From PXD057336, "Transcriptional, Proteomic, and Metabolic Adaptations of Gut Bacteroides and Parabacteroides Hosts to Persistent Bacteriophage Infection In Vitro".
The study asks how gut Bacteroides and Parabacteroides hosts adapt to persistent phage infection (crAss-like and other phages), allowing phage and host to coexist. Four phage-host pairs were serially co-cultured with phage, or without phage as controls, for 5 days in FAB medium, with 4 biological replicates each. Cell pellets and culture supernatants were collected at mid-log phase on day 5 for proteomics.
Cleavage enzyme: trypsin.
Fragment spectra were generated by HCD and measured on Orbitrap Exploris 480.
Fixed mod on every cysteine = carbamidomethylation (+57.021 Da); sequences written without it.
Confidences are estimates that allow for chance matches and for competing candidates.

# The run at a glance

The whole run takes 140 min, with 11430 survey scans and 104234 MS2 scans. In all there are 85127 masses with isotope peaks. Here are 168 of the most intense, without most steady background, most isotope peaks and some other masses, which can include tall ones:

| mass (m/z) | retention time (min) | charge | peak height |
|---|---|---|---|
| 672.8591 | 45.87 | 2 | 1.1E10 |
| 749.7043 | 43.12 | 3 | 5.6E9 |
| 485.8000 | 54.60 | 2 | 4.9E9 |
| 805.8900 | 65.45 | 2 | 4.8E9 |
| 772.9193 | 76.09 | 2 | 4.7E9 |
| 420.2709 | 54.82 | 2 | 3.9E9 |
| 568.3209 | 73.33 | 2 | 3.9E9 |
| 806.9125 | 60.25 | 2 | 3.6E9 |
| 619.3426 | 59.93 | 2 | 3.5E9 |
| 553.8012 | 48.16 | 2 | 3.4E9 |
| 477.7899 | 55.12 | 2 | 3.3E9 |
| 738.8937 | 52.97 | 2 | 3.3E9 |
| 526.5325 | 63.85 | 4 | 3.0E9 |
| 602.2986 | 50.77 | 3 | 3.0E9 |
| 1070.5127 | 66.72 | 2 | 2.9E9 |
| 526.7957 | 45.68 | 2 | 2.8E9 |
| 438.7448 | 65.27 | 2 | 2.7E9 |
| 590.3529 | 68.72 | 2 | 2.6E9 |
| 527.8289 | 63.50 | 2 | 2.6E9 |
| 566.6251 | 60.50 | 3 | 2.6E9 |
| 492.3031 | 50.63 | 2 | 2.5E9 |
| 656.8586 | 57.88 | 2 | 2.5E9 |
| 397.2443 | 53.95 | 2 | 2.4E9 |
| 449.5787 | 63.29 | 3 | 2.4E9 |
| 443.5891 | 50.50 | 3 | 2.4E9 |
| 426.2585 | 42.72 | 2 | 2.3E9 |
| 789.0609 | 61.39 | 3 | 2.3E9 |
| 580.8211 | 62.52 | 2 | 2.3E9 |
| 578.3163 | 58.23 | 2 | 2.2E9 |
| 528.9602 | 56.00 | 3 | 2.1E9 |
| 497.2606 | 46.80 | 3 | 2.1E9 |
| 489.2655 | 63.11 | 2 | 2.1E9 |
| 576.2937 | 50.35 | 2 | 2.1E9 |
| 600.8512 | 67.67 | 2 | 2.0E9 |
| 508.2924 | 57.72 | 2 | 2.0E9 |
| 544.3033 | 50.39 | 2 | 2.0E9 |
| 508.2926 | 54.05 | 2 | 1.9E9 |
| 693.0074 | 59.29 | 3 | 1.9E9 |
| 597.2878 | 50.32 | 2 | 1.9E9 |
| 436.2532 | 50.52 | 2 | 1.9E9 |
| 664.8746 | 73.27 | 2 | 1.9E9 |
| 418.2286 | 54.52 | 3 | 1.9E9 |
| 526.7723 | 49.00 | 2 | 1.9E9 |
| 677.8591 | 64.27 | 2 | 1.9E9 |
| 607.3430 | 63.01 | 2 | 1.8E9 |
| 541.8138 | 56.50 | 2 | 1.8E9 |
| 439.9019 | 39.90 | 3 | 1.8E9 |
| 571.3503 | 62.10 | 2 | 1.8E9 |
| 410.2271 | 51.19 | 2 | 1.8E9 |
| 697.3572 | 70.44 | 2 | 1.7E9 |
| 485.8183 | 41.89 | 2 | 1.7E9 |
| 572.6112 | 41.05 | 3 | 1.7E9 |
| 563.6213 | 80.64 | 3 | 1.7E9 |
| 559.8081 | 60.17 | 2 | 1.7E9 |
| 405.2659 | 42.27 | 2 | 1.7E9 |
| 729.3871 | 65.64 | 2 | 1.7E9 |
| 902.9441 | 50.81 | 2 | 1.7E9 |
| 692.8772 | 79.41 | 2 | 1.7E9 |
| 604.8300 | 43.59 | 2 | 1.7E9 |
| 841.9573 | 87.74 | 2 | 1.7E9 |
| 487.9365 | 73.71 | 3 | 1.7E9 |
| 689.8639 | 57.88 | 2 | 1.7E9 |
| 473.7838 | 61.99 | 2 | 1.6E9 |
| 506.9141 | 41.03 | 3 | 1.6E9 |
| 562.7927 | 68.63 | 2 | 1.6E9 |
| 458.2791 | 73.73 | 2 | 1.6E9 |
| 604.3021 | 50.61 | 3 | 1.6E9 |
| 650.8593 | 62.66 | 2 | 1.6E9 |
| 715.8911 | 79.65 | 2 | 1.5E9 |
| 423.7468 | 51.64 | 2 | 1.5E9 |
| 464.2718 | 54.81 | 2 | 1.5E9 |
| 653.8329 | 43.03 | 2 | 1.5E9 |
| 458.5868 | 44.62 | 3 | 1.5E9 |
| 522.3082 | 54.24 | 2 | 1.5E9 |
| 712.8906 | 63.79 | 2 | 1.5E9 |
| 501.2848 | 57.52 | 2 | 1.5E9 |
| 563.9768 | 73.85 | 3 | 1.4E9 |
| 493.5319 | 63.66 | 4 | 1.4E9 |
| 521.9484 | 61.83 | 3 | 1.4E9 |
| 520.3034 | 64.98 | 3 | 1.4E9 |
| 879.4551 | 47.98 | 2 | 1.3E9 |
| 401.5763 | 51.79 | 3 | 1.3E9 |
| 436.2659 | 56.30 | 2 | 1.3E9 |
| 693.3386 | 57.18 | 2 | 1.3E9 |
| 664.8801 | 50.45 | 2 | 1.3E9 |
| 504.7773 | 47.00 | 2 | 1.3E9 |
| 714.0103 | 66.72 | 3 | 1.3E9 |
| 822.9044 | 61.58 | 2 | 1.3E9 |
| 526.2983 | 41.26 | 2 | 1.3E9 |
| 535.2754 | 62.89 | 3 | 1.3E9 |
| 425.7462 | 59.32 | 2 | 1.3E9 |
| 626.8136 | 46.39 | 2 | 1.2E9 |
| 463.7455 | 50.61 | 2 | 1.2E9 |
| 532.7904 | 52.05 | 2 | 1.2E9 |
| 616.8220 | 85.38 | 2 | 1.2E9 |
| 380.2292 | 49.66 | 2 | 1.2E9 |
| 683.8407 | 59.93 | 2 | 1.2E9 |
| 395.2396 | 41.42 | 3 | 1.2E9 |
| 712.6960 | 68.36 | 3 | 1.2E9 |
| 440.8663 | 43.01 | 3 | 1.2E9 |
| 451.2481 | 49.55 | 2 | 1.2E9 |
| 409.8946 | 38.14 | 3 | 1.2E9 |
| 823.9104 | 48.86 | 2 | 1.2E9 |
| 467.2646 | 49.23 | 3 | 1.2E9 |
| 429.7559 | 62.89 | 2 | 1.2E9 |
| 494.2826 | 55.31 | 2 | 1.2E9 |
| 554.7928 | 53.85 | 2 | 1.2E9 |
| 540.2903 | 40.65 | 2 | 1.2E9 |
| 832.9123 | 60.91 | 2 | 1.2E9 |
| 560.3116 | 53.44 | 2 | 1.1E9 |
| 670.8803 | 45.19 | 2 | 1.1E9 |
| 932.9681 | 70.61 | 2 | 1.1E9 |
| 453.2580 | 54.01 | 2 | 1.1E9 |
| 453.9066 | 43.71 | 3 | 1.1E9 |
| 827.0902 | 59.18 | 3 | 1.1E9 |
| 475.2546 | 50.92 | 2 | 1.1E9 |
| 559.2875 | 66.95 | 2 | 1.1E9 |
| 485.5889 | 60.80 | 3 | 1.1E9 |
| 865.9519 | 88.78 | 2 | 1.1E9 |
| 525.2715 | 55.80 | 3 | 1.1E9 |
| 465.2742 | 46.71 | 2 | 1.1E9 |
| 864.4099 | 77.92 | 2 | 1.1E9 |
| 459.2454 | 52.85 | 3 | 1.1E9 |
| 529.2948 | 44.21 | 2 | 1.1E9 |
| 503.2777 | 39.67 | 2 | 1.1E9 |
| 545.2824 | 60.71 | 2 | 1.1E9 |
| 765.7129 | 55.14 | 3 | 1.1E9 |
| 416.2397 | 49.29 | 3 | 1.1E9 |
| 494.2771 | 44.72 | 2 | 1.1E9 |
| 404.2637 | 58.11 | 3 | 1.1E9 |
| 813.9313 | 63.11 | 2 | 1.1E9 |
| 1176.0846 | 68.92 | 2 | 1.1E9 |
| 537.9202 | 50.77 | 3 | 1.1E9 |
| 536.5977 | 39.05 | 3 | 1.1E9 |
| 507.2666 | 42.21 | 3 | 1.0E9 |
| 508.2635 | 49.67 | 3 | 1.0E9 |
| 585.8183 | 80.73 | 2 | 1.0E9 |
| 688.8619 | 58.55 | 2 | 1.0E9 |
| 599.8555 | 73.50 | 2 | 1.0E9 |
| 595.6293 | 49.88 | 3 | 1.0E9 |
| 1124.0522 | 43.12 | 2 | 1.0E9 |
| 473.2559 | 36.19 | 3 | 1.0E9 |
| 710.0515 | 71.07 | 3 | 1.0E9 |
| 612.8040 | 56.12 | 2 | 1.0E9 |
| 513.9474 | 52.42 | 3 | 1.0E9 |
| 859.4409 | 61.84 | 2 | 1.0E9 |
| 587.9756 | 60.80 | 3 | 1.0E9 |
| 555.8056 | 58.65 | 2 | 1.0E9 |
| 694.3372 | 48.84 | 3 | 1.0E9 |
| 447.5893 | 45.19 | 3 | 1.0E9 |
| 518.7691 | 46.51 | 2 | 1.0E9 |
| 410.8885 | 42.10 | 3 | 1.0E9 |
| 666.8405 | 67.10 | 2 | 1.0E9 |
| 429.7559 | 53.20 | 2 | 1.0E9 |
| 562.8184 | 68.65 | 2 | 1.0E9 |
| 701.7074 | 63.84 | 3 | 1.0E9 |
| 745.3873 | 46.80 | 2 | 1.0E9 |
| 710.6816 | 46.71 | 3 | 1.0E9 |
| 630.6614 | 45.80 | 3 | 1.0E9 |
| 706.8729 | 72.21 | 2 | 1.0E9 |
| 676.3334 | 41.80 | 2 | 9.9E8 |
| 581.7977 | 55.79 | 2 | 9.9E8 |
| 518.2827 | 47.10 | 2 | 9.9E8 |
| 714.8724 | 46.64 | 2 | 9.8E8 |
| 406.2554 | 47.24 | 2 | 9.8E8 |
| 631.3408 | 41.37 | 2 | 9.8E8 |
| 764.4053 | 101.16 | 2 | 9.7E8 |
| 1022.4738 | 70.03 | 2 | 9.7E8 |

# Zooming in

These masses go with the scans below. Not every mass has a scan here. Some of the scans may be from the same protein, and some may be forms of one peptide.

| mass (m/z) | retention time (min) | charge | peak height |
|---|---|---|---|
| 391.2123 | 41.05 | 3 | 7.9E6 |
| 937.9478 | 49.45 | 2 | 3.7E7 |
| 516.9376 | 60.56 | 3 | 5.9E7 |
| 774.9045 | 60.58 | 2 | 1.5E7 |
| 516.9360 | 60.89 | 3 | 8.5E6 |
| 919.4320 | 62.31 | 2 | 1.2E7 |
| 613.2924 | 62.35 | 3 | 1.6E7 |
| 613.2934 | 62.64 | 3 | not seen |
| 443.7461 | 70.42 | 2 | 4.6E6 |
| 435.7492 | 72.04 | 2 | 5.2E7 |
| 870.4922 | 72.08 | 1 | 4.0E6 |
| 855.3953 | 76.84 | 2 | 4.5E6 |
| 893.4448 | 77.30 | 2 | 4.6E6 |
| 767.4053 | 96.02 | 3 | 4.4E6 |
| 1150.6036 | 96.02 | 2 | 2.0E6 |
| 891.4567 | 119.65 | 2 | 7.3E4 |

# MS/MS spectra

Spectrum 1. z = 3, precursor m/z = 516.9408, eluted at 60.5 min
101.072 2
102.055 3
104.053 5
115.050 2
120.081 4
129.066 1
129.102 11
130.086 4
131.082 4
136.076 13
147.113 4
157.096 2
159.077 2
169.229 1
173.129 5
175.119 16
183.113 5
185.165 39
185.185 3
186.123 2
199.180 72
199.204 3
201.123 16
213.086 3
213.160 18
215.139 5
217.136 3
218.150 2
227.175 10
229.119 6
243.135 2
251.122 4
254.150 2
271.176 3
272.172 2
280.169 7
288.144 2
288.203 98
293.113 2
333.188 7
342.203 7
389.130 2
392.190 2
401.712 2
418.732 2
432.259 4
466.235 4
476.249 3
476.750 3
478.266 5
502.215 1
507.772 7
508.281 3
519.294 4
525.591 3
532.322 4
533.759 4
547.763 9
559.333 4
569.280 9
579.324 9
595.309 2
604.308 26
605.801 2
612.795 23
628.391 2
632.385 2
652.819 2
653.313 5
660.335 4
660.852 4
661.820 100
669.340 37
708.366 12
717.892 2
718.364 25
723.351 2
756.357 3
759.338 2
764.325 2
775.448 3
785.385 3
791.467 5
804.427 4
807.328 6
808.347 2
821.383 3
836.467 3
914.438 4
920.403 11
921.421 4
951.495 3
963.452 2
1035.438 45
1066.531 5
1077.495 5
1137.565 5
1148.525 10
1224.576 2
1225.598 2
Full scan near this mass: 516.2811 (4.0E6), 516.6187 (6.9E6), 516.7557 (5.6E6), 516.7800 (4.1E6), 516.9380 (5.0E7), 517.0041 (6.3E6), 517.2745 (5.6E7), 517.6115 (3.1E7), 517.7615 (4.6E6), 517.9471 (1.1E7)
What each peak is:
| m/z | ion |
|---|---|
| 175.119 | y1 +R |
| 288.203 | y2 +I |
| 559.333 | y4 +RD |
| 280.169 | y4++ |
| 401.712 | y6++ +QD |
| 466.235 | y7++ +E |
| 547.763 | y8++ +Y |
| 604.308 | y9++ +L |
| 661.820 | y10++ +D |
| 718.364 | y11++ +I |
| 227.175 | b2 +LI |
| 342.203 | b3 +D |
| 271.176 | y2-NH3 |
| 785.385 | y6-NH3 |
| 914.438 | y7-NH3 |
| 1077.495 | y8-NH3 |
| 652.819 | y10-H2O++ |
| 653.313 | y10-NH3++ |
| 199.180 | a2 |
| 201.123 | internal ID-CO |
| 229.119 | internal ID |
| 293.113 | internal YE |
| 101.072 | imm Q |
| 102.055 | imm E |
| 136.076 | imm Y |
Match: LIDLYEQDRDIR 0.99
Probably co-isolated: LVLSADDKEFVGTR/3 at m/z 517.28, with b2 213.160, y3 333.188, y4 432.259, y5 579.324, y6 708.366, y7 836.467, y8 951.495

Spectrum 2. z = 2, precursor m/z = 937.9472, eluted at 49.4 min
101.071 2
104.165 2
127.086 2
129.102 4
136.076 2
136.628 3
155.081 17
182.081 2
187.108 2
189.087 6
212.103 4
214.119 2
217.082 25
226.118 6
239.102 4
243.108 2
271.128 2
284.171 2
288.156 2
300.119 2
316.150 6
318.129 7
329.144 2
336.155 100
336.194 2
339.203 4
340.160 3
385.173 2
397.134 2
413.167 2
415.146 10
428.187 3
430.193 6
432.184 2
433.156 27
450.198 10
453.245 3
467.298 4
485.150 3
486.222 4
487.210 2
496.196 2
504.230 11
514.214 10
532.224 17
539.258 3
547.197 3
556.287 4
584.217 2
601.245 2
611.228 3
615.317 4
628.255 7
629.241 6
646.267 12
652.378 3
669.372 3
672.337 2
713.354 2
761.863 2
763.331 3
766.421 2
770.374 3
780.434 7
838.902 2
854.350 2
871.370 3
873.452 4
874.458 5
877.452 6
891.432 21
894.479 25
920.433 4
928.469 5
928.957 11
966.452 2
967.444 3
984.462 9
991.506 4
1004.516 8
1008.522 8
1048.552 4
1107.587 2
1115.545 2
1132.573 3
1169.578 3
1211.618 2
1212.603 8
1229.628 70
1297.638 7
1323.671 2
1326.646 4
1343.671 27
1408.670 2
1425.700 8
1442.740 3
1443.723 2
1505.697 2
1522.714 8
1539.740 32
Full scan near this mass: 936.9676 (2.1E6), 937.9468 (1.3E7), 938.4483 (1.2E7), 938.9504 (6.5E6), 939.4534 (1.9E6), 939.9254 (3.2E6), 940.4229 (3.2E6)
What each peak is:
| m/z | ion |
|---|---|
| 182.081 | y1 +Y |
| 239.102 | y2 +G |
| 336.155 | y3 +P |
| 450.198 | y4 +N |
| 763.331 | y7 +GQQ |
| 891.432 | y8 +K |
| 1004.516 | y9 +I |
| 1132.573 | y10 +Q |
| 1229.628 | y11 +P |
| 615.317 | y11++ |
| 1343.671 | y12 +N |
| 672.337 | y12++ |
| 1442.740 | y13 +V |
| 217.082 | b2 +SE |
| 318.129 | b3 +T |
| 433.156 | b4 +D |
| 532.224 | b5 +V |
| 646.267 | b6 +N |
| 871.370 | b8 +PQ |
| 984.462 | b9 +I |
| 1169.578 | b11 +KG |
| 1297.638 | b12 +Q |
| 1425.700 | b13 +Q |
| 713.354 | b13++ |
| 1539.740 | b14 +N |
| 770.374 | b14++ |
| 432.184 | y4-H2O |
| 1115.545 | y10-NH3 |
| 1212.603 | y11-NH3 |
| 1326.646 | y12-NH3 |
| 300.119 | b3-H2O |
| 415.146 | b4-H2O |
| 514.214 | b5-H2O |
| 628.255 | b6-H2O |
| 629.241 | b6-NH3 |
| 854.350 | b8-NH3 |
| 966.452 | b9-H2O |
| 967.444 | b9-NH3 |
| 1408.670 | b13-NH3 |
| 1522.714 | b14-NH3 |
| 761.863 | b14-NH3++ |
| 838.902 | b16-NH3++ |
| 189.087 | a2 |
| 504.230 | a5 |
| 127.086 | internal PG-CO |
| 155.081 | internal PG |
| 212.103 | internal NP |
| 214.119 | internal VN |
| 226.118 | internal PQ |
| 243.108 | internal QN |
| 316.150 | internal TDV |
| 329.144 | internal DVN |
| 339.203 | internal PQI |
| 340.160 | internal NPQ |
| 428.187 | internal GQQN |
| 430.193 | internal TDVN |
| 453.245 | internal NPQI |
| 467.298 | internal PQIK |
| 652.378 | internal PQIKGQ |
| 101.071 | imm Q |
| 136.076 | imm Y |
Match: SETDVNPQIKGQQNPGY 0.99

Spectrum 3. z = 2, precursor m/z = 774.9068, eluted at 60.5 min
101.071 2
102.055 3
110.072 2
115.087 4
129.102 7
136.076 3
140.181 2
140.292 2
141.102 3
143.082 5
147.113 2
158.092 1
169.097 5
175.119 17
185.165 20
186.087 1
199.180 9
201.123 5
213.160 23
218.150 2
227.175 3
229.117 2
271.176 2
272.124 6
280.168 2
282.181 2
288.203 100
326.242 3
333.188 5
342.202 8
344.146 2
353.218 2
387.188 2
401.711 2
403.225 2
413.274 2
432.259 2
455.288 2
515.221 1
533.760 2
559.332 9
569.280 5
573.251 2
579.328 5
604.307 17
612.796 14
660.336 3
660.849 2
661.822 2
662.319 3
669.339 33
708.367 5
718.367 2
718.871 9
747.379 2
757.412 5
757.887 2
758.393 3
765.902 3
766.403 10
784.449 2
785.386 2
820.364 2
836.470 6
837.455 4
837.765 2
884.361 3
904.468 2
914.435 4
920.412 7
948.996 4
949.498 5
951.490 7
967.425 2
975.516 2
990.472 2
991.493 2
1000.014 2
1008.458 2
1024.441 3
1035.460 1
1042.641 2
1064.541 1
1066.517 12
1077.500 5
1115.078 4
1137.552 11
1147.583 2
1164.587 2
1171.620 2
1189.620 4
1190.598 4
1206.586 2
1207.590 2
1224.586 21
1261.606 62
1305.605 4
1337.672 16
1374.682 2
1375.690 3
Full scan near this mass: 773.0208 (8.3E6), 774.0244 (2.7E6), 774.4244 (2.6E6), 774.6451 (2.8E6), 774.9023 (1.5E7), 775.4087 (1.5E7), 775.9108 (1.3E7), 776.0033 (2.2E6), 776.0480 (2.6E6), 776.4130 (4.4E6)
The same neutral mass as scan 1, in a different charge state and at about the same time. Recurring here: scan 1's b3, y1, y2, y4, y6++, y9++, y10++ and y11++.
What each peak is:
| m/z | ion |
|---|---|
| 175.119 | y1 +R |
| 288.203 | y2 +I |
| 403.225 | y3 +D |
| 559.332 | y4 +R |
| 401.711 | y6++ +QD |
| 1207.590 | y9 +LYE |
| 604.307 | y9++ |
| 661.822 | y10++ +D |
| 718.367 | y11++ +I |
| 227.175 | b2 +LI |
| 342.202 | b3 +D |
| 455.288 | b4 +L |
| 747.379 | b6 +YE |
| 990.472 | b8 +QD |
| 1261.606 | b10 +RD |
| 1374.682 | b11 +I |
| 158.092 | y1-NH3 |
| 271.176 | y2-NH3 |
| 785.386 | y6-NH3 |
| 914.435 | y7-NH3 |
| 1077.500 | y8-NH3 |
| 1190.598 | y9-NH3 |
| 1305.605 | y10-NH3 |
| 199.180 | a2 |
| 765.902 | prec-H2O++ |
| 766.403 | prec-NH3++ |
| 201.123 | internal ID-CO |
| 229.117 | internal ID |
| 515.221 | internal QDRD |
| 101.071 | imm Q |
| 102.055 | imm E |
| 136.076 | imm Y |
| 662.319 | y10++ 13C |
| 1375.690 | b11 13C |
Match: LIDLYEQDRDIR 0.99
Probably co-isolated: LVLSADDKEFVGTR/2 at m/z 775.41, with b2 213.160, b3 326.242, y3 333.188, b4 413.274, y4 432.259, y5 579.328, y6 708.367, y8 951.490, y9 1066.517, y10 1137.552, y11 1224.586, y12 1337.672

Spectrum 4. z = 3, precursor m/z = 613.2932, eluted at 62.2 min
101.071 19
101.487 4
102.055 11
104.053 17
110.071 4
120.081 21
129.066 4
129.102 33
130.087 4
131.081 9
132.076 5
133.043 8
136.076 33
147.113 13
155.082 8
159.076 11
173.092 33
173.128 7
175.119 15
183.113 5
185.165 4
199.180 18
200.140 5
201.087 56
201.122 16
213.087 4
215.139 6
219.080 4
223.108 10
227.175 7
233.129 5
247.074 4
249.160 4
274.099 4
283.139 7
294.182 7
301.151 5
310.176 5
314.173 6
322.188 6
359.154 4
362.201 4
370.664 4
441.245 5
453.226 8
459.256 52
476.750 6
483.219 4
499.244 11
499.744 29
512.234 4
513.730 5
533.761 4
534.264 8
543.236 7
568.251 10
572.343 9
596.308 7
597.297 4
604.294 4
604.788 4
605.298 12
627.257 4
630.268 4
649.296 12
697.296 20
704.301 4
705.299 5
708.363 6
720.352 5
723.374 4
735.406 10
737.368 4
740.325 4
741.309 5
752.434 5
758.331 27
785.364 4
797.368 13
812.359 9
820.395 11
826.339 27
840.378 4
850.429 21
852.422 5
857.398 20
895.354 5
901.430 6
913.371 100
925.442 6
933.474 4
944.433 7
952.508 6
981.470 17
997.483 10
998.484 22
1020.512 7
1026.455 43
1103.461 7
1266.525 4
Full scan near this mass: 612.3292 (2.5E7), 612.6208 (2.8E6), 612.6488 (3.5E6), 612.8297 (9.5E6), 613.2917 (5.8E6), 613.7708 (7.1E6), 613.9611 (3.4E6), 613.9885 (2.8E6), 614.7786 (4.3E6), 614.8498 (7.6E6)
What each peak is:
| m/z | ion |
|---|---|
| 147.113 | y1 +K |
| 362.201 | y3 +SQ |
| 459.256 | y4 +P |
| 572.343 | y5 +I |
| 735.406 | y6 +Y |
| 850.429 | y7 +D |
| 981.470 | y8 +M |
| 359.154 | b3 +KDD |
| 543.236 | b5 +PS |
| 630.268 | b6 +S |
| 758.331 | b7 +Q |
| 857.398 | b8 +V |
| 1103.461 | b10 +MD |
| 1266.525 | b11 +Y |
| 129.102 | y1-H2O |
| 130.087 | y1-NH3 |
| 173.092 | y3-NH3++ |
| 441.245 | y4-H2O |
| 740.325 | b7-H2O |
| 741.309 | b7-NH3 |
| 370.664 | b7-H2O++ |
| 840.378 | b8-NH3 |
| 101.071 | imm Q |
| 104.053 | imm M |
| 136.076 | imm Y |
Match: KDDPSSQVMDYIPSQK 0.99
Probably co-isolated: AEISEEDFMR/2 at m/z 613.77, with y1 175.119, b2 201.087, y3 453.226, y4 568.251, y5 697.296, y6 826.339, y7 913.371, y8 1026.455

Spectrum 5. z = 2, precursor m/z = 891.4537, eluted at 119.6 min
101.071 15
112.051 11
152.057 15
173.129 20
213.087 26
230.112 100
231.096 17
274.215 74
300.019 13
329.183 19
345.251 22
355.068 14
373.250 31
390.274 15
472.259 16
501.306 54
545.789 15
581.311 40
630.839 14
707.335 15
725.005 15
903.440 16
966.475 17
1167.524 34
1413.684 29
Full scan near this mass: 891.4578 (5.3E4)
What each peak is:
| m/z | ion |
|---|---|
| 501.306 | y5 |
| 230.112 | b2 +QT |
| 213.087 | b2-NH3 |
| 101.071 | a1 |
Match: QTGVNEVIYYNLPSGK 0.30 / anything else 0.70

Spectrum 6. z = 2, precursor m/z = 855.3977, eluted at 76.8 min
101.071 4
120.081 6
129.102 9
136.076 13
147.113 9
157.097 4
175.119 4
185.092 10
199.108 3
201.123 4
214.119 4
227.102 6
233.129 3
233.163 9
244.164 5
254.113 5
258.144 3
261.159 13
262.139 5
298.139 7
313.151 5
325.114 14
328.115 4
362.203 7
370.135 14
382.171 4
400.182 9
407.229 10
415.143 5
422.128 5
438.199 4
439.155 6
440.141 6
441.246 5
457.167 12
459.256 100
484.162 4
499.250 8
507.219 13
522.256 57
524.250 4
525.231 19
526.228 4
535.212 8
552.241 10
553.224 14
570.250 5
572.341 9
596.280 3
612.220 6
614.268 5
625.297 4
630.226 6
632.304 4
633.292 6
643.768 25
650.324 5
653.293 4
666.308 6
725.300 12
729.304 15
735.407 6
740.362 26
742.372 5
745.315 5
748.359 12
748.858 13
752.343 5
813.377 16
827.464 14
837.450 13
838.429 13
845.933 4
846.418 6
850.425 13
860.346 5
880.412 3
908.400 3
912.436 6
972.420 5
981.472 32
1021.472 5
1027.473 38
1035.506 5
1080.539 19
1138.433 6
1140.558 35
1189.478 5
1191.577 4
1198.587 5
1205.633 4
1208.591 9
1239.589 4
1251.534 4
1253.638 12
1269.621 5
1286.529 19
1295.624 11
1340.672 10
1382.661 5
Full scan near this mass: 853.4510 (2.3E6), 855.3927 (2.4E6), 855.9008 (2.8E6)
Compared with scan 4, the neutral mass is about 128.08 Da lighter. Shared peaks include that scan's y1, y3, y4, y5, y6, y7 and y8. Moved by the same mass: that scan's b11 to 1138.433 (b10 here).
What each peak is:
| m/z | ion |
|---|---|
| 147.113 | y1 +K |
| 362.203 | y3 +SQ |
| 459.256 | y4 +P |
| 572.341 | y5 +I |
| 735.407 | y6 +Y |
| 850.425 | y7 +D |
| 981.472 | y8 +M |
| 1080.539 | y9 +V |
| 1208.591 | y10 +Q |
| 1295.624 | y11 +S |
| 1382.661 | y12 +S |
| 740.362 | y13++ +P |
| 328.115 | b3 +DDP |
| 415.143 | b4 +S |
| 729.304 | b7 +SQV |
| 860.346 | b8 +M |
| 1138.433 | b10 +DY |
| 1251.534 | b11 +I |
| 129.102 | y1-H2O |
| 258.144 | y2-NH3 |
| 441.246 | y4-H2O |
| 1191.577 | y10-NH3 |
| 484.162 | b5-H2O |
| 612.220 | b6-H2O |
| 313.151 | internal PSQ |
| 400.182 | internal PSSQ |
| 499.250 | internal PSSQV |
| 101.071 | imm Q |
| 136.076 | imm Y |
Match: DDPSSQVMDYIPSQK 0.90

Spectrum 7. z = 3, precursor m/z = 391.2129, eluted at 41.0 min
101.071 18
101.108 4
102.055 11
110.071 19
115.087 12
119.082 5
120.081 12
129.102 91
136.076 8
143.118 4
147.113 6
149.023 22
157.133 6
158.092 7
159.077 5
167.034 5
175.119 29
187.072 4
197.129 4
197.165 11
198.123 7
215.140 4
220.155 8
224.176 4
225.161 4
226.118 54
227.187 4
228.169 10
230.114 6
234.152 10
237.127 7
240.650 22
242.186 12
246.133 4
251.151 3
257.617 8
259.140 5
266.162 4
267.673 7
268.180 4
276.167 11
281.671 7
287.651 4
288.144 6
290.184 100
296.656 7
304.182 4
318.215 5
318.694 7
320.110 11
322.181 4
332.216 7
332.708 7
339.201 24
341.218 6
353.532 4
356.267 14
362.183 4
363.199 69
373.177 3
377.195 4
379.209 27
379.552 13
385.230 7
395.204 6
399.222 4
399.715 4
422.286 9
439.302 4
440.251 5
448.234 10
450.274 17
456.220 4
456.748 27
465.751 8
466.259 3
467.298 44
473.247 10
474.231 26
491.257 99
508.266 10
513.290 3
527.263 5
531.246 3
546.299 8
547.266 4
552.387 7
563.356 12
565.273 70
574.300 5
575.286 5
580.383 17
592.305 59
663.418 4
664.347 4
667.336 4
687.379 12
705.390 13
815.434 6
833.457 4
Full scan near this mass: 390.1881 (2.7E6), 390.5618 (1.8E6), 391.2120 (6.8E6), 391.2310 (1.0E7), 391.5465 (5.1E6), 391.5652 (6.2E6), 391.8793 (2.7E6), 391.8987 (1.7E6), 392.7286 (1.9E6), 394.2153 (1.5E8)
What each peak is:
| m/z | ion |
|---|---|
| 175.119 | y1 +R |
| 379.209 | y3 +GF |
| 565.273 | y5 +GE |
| 664.347 | y6 +V |
| 266.162 | b2 +HK |
| 395.204 | b3 +E |
| 304.182 | b5++ +LV |
| 158.092 | y1-NH3 |
| 362.183 | y3-NH3 |
| 547.266 | y5-H2O |
| 377.195 | b3-H2O |
| 491.257 | b4-NH3 |
| 246.133 | b4-NH3++ |
| 399.222 | internal ELVG |
| 101.108 | imm K |
| 102.055 | imm E |
| 110.071 | imm H |
| 120.081 | imm F |
Match: HKELVGEGFR 0.98
Probably co-isolated: KLPQLTQSTR/3 at m/z 391.23, with b2 242.186, y2 276.167, y3 363.199, b4 467.298, b5 580.383, y5 592.305, y6 705.390

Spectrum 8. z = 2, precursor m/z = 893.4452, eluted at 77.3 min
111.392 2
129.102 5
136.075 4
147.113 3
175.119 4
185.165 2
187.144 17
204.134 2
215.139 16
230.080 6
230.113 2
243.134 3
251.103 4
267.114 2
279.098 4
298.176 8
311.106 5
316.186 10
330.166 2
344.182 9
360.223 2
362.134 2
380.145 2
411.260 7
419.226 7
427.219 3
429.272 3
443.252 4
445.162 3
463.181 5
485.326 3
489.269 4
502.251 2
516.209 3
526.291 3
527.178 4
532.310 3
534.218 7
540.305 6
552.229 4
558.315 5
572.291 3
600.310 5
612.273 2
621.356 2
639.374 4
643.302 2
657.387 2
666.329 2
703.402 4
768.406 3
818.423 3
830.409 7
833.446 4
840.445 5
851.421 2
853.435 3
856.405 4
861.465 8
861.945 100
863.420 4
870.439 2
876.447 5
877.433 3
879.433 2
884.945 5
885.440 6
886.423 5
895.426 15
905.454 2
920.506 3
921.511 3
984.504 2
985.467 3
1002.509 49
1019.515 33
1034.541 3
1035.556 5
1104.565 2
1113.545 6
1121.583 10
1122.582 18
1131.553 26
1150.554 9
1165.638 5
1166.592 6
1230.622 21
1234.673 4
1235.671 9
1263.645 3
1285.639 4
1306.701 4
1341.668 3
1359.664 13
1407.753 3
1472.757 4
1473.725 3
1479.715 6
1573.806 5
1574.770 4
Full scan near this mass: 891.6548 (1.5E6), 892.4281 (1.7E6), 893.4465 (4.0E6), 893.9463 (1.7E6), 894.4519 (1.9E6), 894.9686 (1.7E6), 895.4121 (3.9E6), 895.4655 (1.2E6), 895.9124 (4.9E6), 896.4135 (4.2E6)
What each peak is:
| m/z | ion |
|---|---|
| 147.113 | y1 +K |
| 204.134 | y2 +G |
| 419.226 | y4 +NT |
| 532.310 | y5 +I |
| 920.506 | y9 |
| 1034.541 | y10 +N |
| 1121.583 | y11 +S |
| 1234.673 | y12 +I |
| 279.098 | b2 +DY |
| 380.145 | b3 +T |
| 552.229 | b5 +TA |
| 129.102 | y1-H2O |
| 1104.565 | y11-NH3 |
| 362.134 | b3-H2O |
| 463.181 | b4-H2O |
| 534.218 | b5-H2O |
| 251.103 | a2 |
| 884.945 | prec-NH3++ |
| 136.075 | imm Y |
| 885.440 | prec-NH3++ 13C |
| 921.511 | y9 13C |
Match: DYTTAISNSTSLINTGK 0.90

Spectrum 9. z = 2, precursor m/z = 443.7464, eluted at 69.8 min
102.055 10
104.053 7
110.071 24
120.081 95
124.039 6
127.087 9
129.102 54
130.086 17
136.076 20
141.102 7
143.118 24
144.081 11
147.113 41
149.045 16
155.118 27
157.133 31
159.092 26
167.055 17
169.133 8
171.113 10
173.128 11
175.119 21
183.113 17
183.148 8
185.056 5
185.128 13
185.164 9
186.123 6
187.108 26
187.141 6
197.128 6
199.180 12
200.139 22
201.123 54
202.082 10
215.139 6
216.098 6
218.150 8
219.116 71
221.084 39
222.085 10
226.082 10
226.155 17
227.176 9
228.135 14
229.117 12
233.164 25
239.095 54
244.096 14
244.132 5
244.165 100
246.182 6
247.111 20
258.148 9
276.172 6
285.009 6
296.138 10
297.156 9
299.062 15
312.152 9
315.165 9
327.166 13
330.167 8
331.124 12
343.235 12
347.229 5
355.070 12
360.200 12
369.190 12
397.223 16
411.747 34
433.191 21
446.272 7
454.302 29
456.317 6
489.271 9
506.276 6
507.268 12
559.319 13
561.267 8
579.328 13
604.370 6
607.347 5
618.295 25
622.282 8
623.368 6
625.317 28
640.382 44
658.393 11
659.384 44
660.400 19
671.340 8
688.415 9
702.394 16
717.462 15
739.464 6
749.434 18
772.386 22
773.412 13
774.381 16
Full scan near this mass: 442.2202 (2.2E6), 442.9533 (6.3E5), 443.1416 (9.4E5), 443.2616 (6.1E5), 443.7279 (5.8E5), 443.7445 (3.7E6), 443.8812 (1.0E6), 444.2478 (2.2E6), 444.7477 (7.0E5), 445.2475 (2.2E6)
What each peak is:
| m/z | ion |
|---|---|
| 147.113 | y1 +K |
| 244.165 | y2 +P |
| 454.302 | y4 +PI |
| 640.382 | y5 +W |
| 247.111 | b2 +M[Oxidation]V |
| 433.191 | b3 +W |
| 129.102 | y1-H2O |
| 130.086 | y1-NH3 |
| 226.155 | y2-H2O |
| 183.113 | b2-CH4SO |
| 369.190 | b3-CH4SO |
| 579.328 | b5-CH4SO |
| 625.317 | b5-H2O |
| 219.116 | a2 |
| 411.747 | prec-CH4SO++ |
| 397.223 | internal WPI |
| 104.053 | imm M |
| 159.092 | imm W |
Match: M[Oxidation]VWPIPK 0.99

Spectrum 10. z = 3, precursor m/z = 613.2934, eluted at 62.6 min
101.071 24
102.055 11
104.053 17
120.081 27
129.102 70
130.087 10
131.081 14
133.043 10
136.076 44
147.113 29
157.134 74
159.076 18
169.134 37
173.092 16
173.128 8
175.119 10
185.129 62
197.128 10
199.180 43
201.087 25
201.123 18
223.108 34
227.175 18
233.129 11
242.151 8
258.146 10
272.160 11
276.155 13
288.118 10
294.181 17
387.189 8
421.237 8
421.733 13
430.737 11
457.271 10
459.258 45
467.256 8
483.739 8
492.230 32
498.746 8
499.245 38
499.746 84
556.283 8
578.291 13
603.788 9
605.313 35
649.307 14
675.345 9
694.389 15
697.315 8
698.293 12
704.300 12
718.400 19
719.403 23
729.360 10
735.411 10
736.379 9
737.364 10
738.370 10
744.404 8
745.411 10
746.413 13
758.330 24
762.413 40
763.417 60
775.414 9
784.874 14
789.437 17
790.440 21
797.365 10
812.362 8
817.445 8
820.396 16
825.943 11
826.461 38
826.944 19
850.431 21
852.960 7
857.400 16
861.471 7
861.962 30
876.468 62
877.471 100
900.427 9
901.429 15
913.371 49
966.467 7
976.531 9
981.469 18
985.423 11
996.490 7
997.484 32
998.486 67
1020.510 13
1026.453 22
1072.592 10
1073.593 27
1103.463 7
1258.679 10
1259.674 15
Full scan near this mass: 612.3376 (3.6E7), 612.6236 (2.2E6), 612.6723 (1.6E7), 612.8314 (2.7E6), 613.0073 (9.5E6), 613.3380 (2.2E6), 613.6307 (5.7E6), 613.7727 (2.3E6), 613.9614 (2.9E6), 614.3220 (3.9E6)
The same precursor as scan 4 and at about the same time. The peaks in common include that scan's b7, b8, b10, y1, y4, y6, y7 and y8.
What each peak is:
| m/z | ion |
|---|---|
| 147.113 | y1 +K |
| 459.258 | y4 +PSQ |
| 735.411 | y6 +YI |
| 850.431 | y7 +D |
| 981.469 | y8 +M |
| 758.330 | b7 |
| 857.400 | b8 +V |
| 1103.463 | b10 +MD |
| 129.102 | y1-H2O |
| 130.087 | y1-NH3 |
| 258.146 | y2-NH3 |
| 173.092 | y3-NH3++ |
| 101.071 | imm Q |
| 104.053 | imm M |
| 136.076 | imm Y |
Match: KDDPSSQVMDYIPSQK 0.90
Probably co-isolated: LATYKGQPVSALLSEEK/3 at m/z 612.00, with b2 185.129, y2 276.155, y4 492.230, y5 605.313, y6 718.400, b7 762.413, y7 789.437, y8 876.468, y10 1072.592

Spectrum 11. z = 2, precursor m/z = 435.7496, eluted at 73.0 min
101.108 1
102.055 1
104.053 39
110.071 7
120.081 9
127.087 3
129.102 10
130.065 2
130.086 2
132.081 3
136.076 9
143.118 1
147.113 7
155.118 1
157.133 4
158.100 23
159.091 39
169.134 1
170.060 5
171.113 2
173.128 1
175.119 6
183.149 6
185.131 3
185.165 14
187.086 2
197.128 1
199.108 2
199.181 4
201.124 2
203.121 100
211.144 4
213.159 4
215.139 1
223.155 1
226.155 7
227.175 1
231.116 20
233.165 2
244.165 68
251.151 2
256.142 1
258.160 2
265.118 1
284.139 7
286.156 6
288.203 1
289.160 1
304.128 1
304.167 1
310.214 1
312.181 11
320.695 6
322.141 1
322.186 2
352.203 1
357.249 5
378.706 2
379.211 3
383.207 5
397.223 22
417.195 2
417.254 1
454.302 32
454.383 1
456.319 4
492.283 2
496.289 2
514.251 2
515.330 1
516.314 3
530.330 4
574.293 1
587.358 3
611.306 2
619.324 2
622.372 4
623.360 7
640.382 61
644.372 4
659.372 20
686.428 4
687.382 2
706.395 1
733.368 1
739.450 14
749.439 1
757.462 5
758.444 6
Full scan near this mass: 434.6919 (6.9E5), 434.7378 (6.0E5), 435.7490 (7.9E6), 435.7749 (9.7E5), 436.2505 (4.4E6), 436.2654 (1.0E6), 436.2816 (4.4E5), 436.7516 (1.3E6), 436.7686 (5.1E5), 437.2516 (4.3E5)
Compared with scan 9, this peptide measures about 15.99 Da lighter. The peaks in common include scan 9's y1, y2, y4 and y5. Moved by the same mass: scan 9's b2 to 231.116, b3 to 417.195.
What each peak is:
| m/z | ion |
|---|---|
| 147.113 | y1 +K |
| 244.165 | y2 +P |
| 357.249 | y3 +I |
| 454.302 | y4 +P |
| 640.382 | y5 +W |
| 320.695 | y5++ |
| 739.450 | y6 +V |
| 231.116 | b2 +MV |
| 417.195 | b3 +W |
| 514.251 | b4 +P |
| 129.102 | y1-H2O |
| 130.086 | y1-NH3 |
| 226.155 | y2-H2O |
| 623.360 | y5-NH3 |
| 312.181 | y5-NH3++ |
| 203.121 | a2 |
| 183.149 | internal PI-CO |
| 211.144 | internal PI |
| 256.142 | internal WP-CO |
| 258.160 | internal VW-CO |
| 284.139 | internal WP |
| 286.156 | internal VW |
| 383.207 | internal VWP |
| 397.223 | internal WPI |
| 496.289 | internal VWPI |
| 101.108 | imm K |
| 104.053 | imm M |
| 159.091 | imm W |
Match: MVWPIPK 0.99

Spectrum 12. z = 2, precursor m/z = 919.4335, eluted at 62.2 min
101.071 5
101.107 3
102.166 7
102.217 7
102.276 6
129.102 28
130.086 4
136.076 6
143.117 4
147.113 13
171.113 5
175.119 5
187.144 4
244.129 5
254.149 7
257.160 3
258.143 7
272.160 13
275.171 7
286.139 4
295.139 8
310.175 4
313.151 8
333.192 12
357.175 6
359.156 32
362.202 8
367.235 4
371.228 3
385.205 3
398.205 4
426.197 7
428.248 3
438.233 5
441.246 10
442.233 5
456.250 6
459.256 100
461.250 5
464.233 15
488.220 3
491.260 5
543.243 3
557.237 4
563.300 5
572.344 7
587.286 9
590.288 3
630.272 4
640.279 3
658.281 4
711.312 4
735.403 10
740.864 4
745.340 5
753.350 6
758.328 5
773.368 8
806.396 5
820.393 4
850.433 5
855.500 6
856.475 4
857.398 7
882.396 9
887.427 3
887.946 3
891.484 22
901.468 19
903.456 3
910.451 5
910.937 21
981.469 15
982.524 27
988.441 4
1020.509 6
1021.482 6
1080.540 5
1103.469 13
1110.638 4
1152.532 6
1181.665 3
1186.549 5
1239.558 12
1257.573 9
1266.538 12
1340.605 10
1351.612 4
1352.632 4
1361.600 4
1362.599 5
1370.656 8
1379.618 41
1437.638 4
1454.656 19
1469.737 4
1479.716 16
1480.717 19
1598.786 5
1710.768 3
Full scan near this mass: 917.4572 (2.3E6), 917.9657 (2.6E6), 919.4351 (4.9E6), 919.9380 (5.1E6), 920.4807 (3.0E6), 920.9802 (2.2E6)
Same neutral mass as scan 4, at another charge and at about the same time. Shared peaks include that scan's b11, y1, y3, y4, y5, y6, y7 and y8.
What each peak is:
| m/z | ion |
|---|---|
| 147.113 | y1 +K |
| 275.171 | y2 +Q |
| 362.202 | y3 +S |
| 459.256 | y4 +P |
| 572.344 | y5 +I |
| 735.403 | y6 +Y |
| 850.433 | y7 +D |
| 981.469 | y8 +M |
| 1080.540 | y9 +V |
| 1479.716 | y13 |
| 244.129 | b2 +KD |
| 359.156 | b3 +D |
| 543.243 | b5 +PS |
| 630.272 | b6 +S |
| 758.328 | b7 +Q |
| 857.398 | b8 +V |
| 988.441 | b9 +M |
| 1103.469 | b10 +D |
| 1266.538 | b11 +Y |
| 1379.618 | b12 +I |
| 129.102 | y1-H2O |
| 130.086 | y1-NH3 |
| 257.160 | y2-H2O |
| 258.143 | y2-NH3 |
| 441.246 | y4-H2O |
| 442.233 | y4-NH3 |
| 1361.600 | b12-H2O |
| 1362.599 | b12-NH3 |
| 101.107 | a1 |
| 1351.612 | a12 |
| 295.139 | internal PSQ-H2O |
| 313.151 | internal PSQ |
| 101.071 | imm Q |
| 136.076 | imm Y |
| 1480.717 | y13 13C |
Match: KDDPSSQVMDYIPSQK 0.99

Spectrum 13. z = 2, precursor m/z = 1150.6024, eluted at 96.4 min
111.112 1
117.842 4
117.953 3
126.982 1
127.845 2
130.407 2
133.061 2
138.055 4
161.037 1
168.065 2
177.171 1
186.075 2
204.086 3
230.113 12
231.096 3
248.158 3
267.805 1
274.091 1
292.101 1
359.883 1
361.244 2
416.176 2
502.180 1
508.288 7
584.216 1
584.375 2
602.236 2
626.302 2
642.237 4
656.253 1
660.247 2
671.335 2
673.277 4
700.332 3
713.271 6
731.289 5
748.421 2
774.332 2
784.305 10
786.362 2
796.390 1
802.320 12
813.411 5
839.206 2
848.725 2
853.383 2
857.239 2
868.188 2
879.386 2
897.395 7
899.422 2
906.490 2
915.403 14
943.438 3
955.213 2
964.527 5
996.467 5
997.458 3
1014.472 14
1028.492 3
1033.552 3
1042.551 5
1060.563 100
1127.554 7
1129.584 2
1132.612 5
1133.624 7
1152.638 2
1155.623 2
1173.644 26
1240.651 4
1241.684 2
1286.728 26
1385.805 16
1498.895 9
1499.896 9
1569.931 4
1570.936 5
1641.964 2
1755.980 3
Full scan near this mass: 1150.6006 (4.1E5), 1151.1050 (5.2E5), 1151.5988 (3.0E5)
What each peak is:
| m/z | ion |
|---|---|
| 248.158 | y2 +TK |
| 361.244 | y3 +L |
| 748.421 | y7 |
| 906.490 | y9 +GT |
| 1060.563 | y11 +PG |
| 1173.644 | y12 +L |
| 1286.728 | y13 +L |
| 1385.805 | y14 +V |
| 1498.895 | y15 +L |
| 1569.931 | y16 +A |
| 1755.980 | y18 +DA |
| 660.247 | b6 |
| 731.289 | b7 +A |
| 802.320 | b8 +A |
| 915.403 | b9 +L |
| 1014.472 | b10 +V |
| 1127.554 | b11 +L |
| 1240.651 | b12 +L |
| 1042.551 | y11-H2O |
| 1155.623 | y12-H2O |
| 642.237 | b6-H2O |
| 713.271 | b7-H2O |
| 784.305 | b8-H2O |
| 897.395 | b9-H2O |
| 996.467 | b10-H2O |
| 997.458 | b10-NH3 |
| 230.113 | internal TQ |
| 416.176 | internal DATQ |
| 1499.896 | y15 13C |
| 1570.936 | y16 13C |
Match: EDATQDAALVLLPGGTNTTALTK 0.99

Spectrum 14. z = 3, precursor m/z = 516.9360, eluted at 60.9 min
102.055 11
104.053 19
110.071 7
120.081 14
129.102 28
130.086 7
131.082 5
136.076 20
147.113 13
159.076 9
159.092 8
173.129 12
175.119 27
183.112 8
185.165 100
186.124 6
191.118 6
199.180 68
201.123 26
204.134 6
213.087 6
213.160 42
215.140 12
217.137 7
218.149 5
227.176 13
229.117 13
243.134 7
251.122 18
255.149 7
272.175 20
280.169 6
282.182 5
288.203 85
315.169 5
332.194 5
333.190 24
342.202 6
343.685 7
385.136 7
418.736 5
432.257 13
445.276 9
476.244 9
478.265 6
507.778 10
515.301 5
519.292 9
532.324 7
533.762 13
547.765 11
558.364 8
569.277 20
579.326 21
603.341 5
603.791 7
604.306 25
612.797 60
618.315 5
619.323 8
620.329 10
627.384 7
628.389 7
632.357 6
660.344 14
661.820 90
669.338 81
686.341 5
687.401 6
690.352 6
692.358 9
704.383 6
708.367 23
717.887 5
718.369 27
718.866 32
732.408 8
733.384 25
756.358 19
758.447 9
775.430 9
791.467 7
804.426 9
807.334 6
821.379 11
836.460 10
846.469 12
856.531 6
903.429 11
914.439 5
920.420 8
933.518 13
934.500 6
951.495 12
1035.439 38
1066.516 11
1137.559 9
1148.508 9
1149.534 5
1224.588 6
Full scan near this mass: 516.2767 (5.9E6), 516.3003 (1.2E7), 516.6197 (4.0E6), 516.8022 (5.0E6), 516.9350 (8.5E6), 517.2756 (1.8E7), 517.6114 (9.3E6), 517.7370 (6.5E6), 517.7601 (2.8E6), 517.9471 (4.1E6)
Same neutral mass as scan 3, in a different charge state and at about the same time. The peaks in common include scan 3's b2, b3, y1, y2, y9++, y10++ and y11++.
What each peak is:
| m/z | ion |
|---|---|
| 175.119 | y1 +R |
| 288.203 | y2 +I |
| 280.169 | y4++ +RD |
| 547.765 | y8++ |
| 604.306 | y9++ +L |
| 661.820 | y10++ +D |
| 718.369 | y11++ +I |
| 227.176 | b2 +LI |
| 342.202 | b3 +D |
| 914.439 | y7-NH3 |
| 199.180 | a2 |
| 102.055 | imm E |
| 136.076 | imm Y |
| 718.866 | y11++ 13C |
Match: LIDLYEQDRDIR 0.90
Probably co-isolated: LVLSADDKEFVGTR/3 at m/z 517.28, with b2 213.160, y3 333.190, y4 432.257, y5 579.326, y6 708.367, y7 836.460, y8 951.495, y9 1066.516, y10 1137.559, y11 1224.588

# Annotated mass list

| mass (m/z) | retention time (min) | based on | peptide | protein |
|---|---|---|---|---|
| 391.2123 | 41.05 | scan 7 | HKELVGEGFR | RagB/SusD family nutrient uptake outer membrane protein (A0AB37MCZ9) |
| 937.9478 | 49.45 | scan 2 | SETDVNPQIKGQQNPGY | RagB/SusD family nutrient uptake outer membrane protein (A0AB37MCZ9) |
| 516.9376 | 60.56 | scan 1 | LIDLYEQDRDIR | RagB/SusD family nutrient uptake outer membrane protein (A0AB37MCZ9) |
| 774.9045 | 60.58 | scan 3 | LIDLYEQDRDIR | RagB/SusD family nutrient uptake outer membrane protein (A0AB37MCZ9) |
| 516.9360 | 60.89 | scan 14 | LIDLYEQDRDIR | RagB/SusD family nutrient uptake outer membrane protein (A0AB37MCZ9) |
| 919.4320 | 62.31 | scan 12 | KDDPSSQVMDYIPSQK | RagB/SusD family nutrient uptake outer membrane protein (A0AB37MCZ9) |
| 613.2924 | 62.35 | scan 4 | KDDPSSQVMDYIPSQK | RagB/SusD family nutrient uptake outer membrane protein (A0AB37MCZ9) |
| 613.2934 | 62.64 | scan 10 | KDDPSSQVMDYIPSQK | RagB/SusD family nutrient uptake outer membrane protein (A0AB37MCZ9) |
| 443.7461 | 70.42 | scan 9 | M[Oxidation]VWPIPK | RagB/SusD family nutrient uptake outer membrane protein (A0AB37MCZ9) |
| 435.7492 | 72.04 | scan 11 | MVWPIPK | RagB/SusD family nutrient uptake outer membrane protein (A0AB37MCZ9) |
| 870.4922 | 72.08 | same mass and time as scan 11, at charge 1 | MVWPIPK | RagB/SusD family nutrient uptake outer membrane protein (A0AB37MCZ9) |
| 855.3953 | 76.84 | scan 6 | DDPSSQVMDYIPSQK | RagB/SusD family nutrient uptake outer membrane protein (A0AB37MCZ9) |
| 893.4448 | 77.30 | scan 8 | DYTTAISNSTSLINTGK | RagB/SusD family nutrient uptake outer membrane protein (A0AB37MCZ9) |
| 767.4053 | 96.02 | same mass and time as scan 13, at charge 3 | EDATQDAALVLLPGGTNTTALTK | RagB/SusD family nutrient uptake outer membrane protein (A0AB37MCZ9) |
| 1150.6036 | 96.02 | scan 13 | EDATQDAALVLLPGGTNTTALTK | RagB/SusD family nutrient uptake outer membrane protein (A0AB37MCZ9) |
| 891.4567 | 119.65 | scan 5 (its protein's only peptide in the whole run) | QTGVNEVIYYNLPSGK (only a guess) | Helix-turn-helix domain-containing protein (A0A6A2RJ65), if the peptide is right (rests on one peptide) |

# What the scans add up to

- Scans 1, 2, 3, 4, 6, 7, 8, 9, 10, 11, 12, 13 and 14: 8 peptides of RagB/SusD family nutrient uptake outer membrane protein (DWZ32_09040, A0AB37MCZ9, Bacteroides intestinalis). These scans cover residues 249-265, 315-342, 448-457, 471-493 and 500-523 of its 523 residues.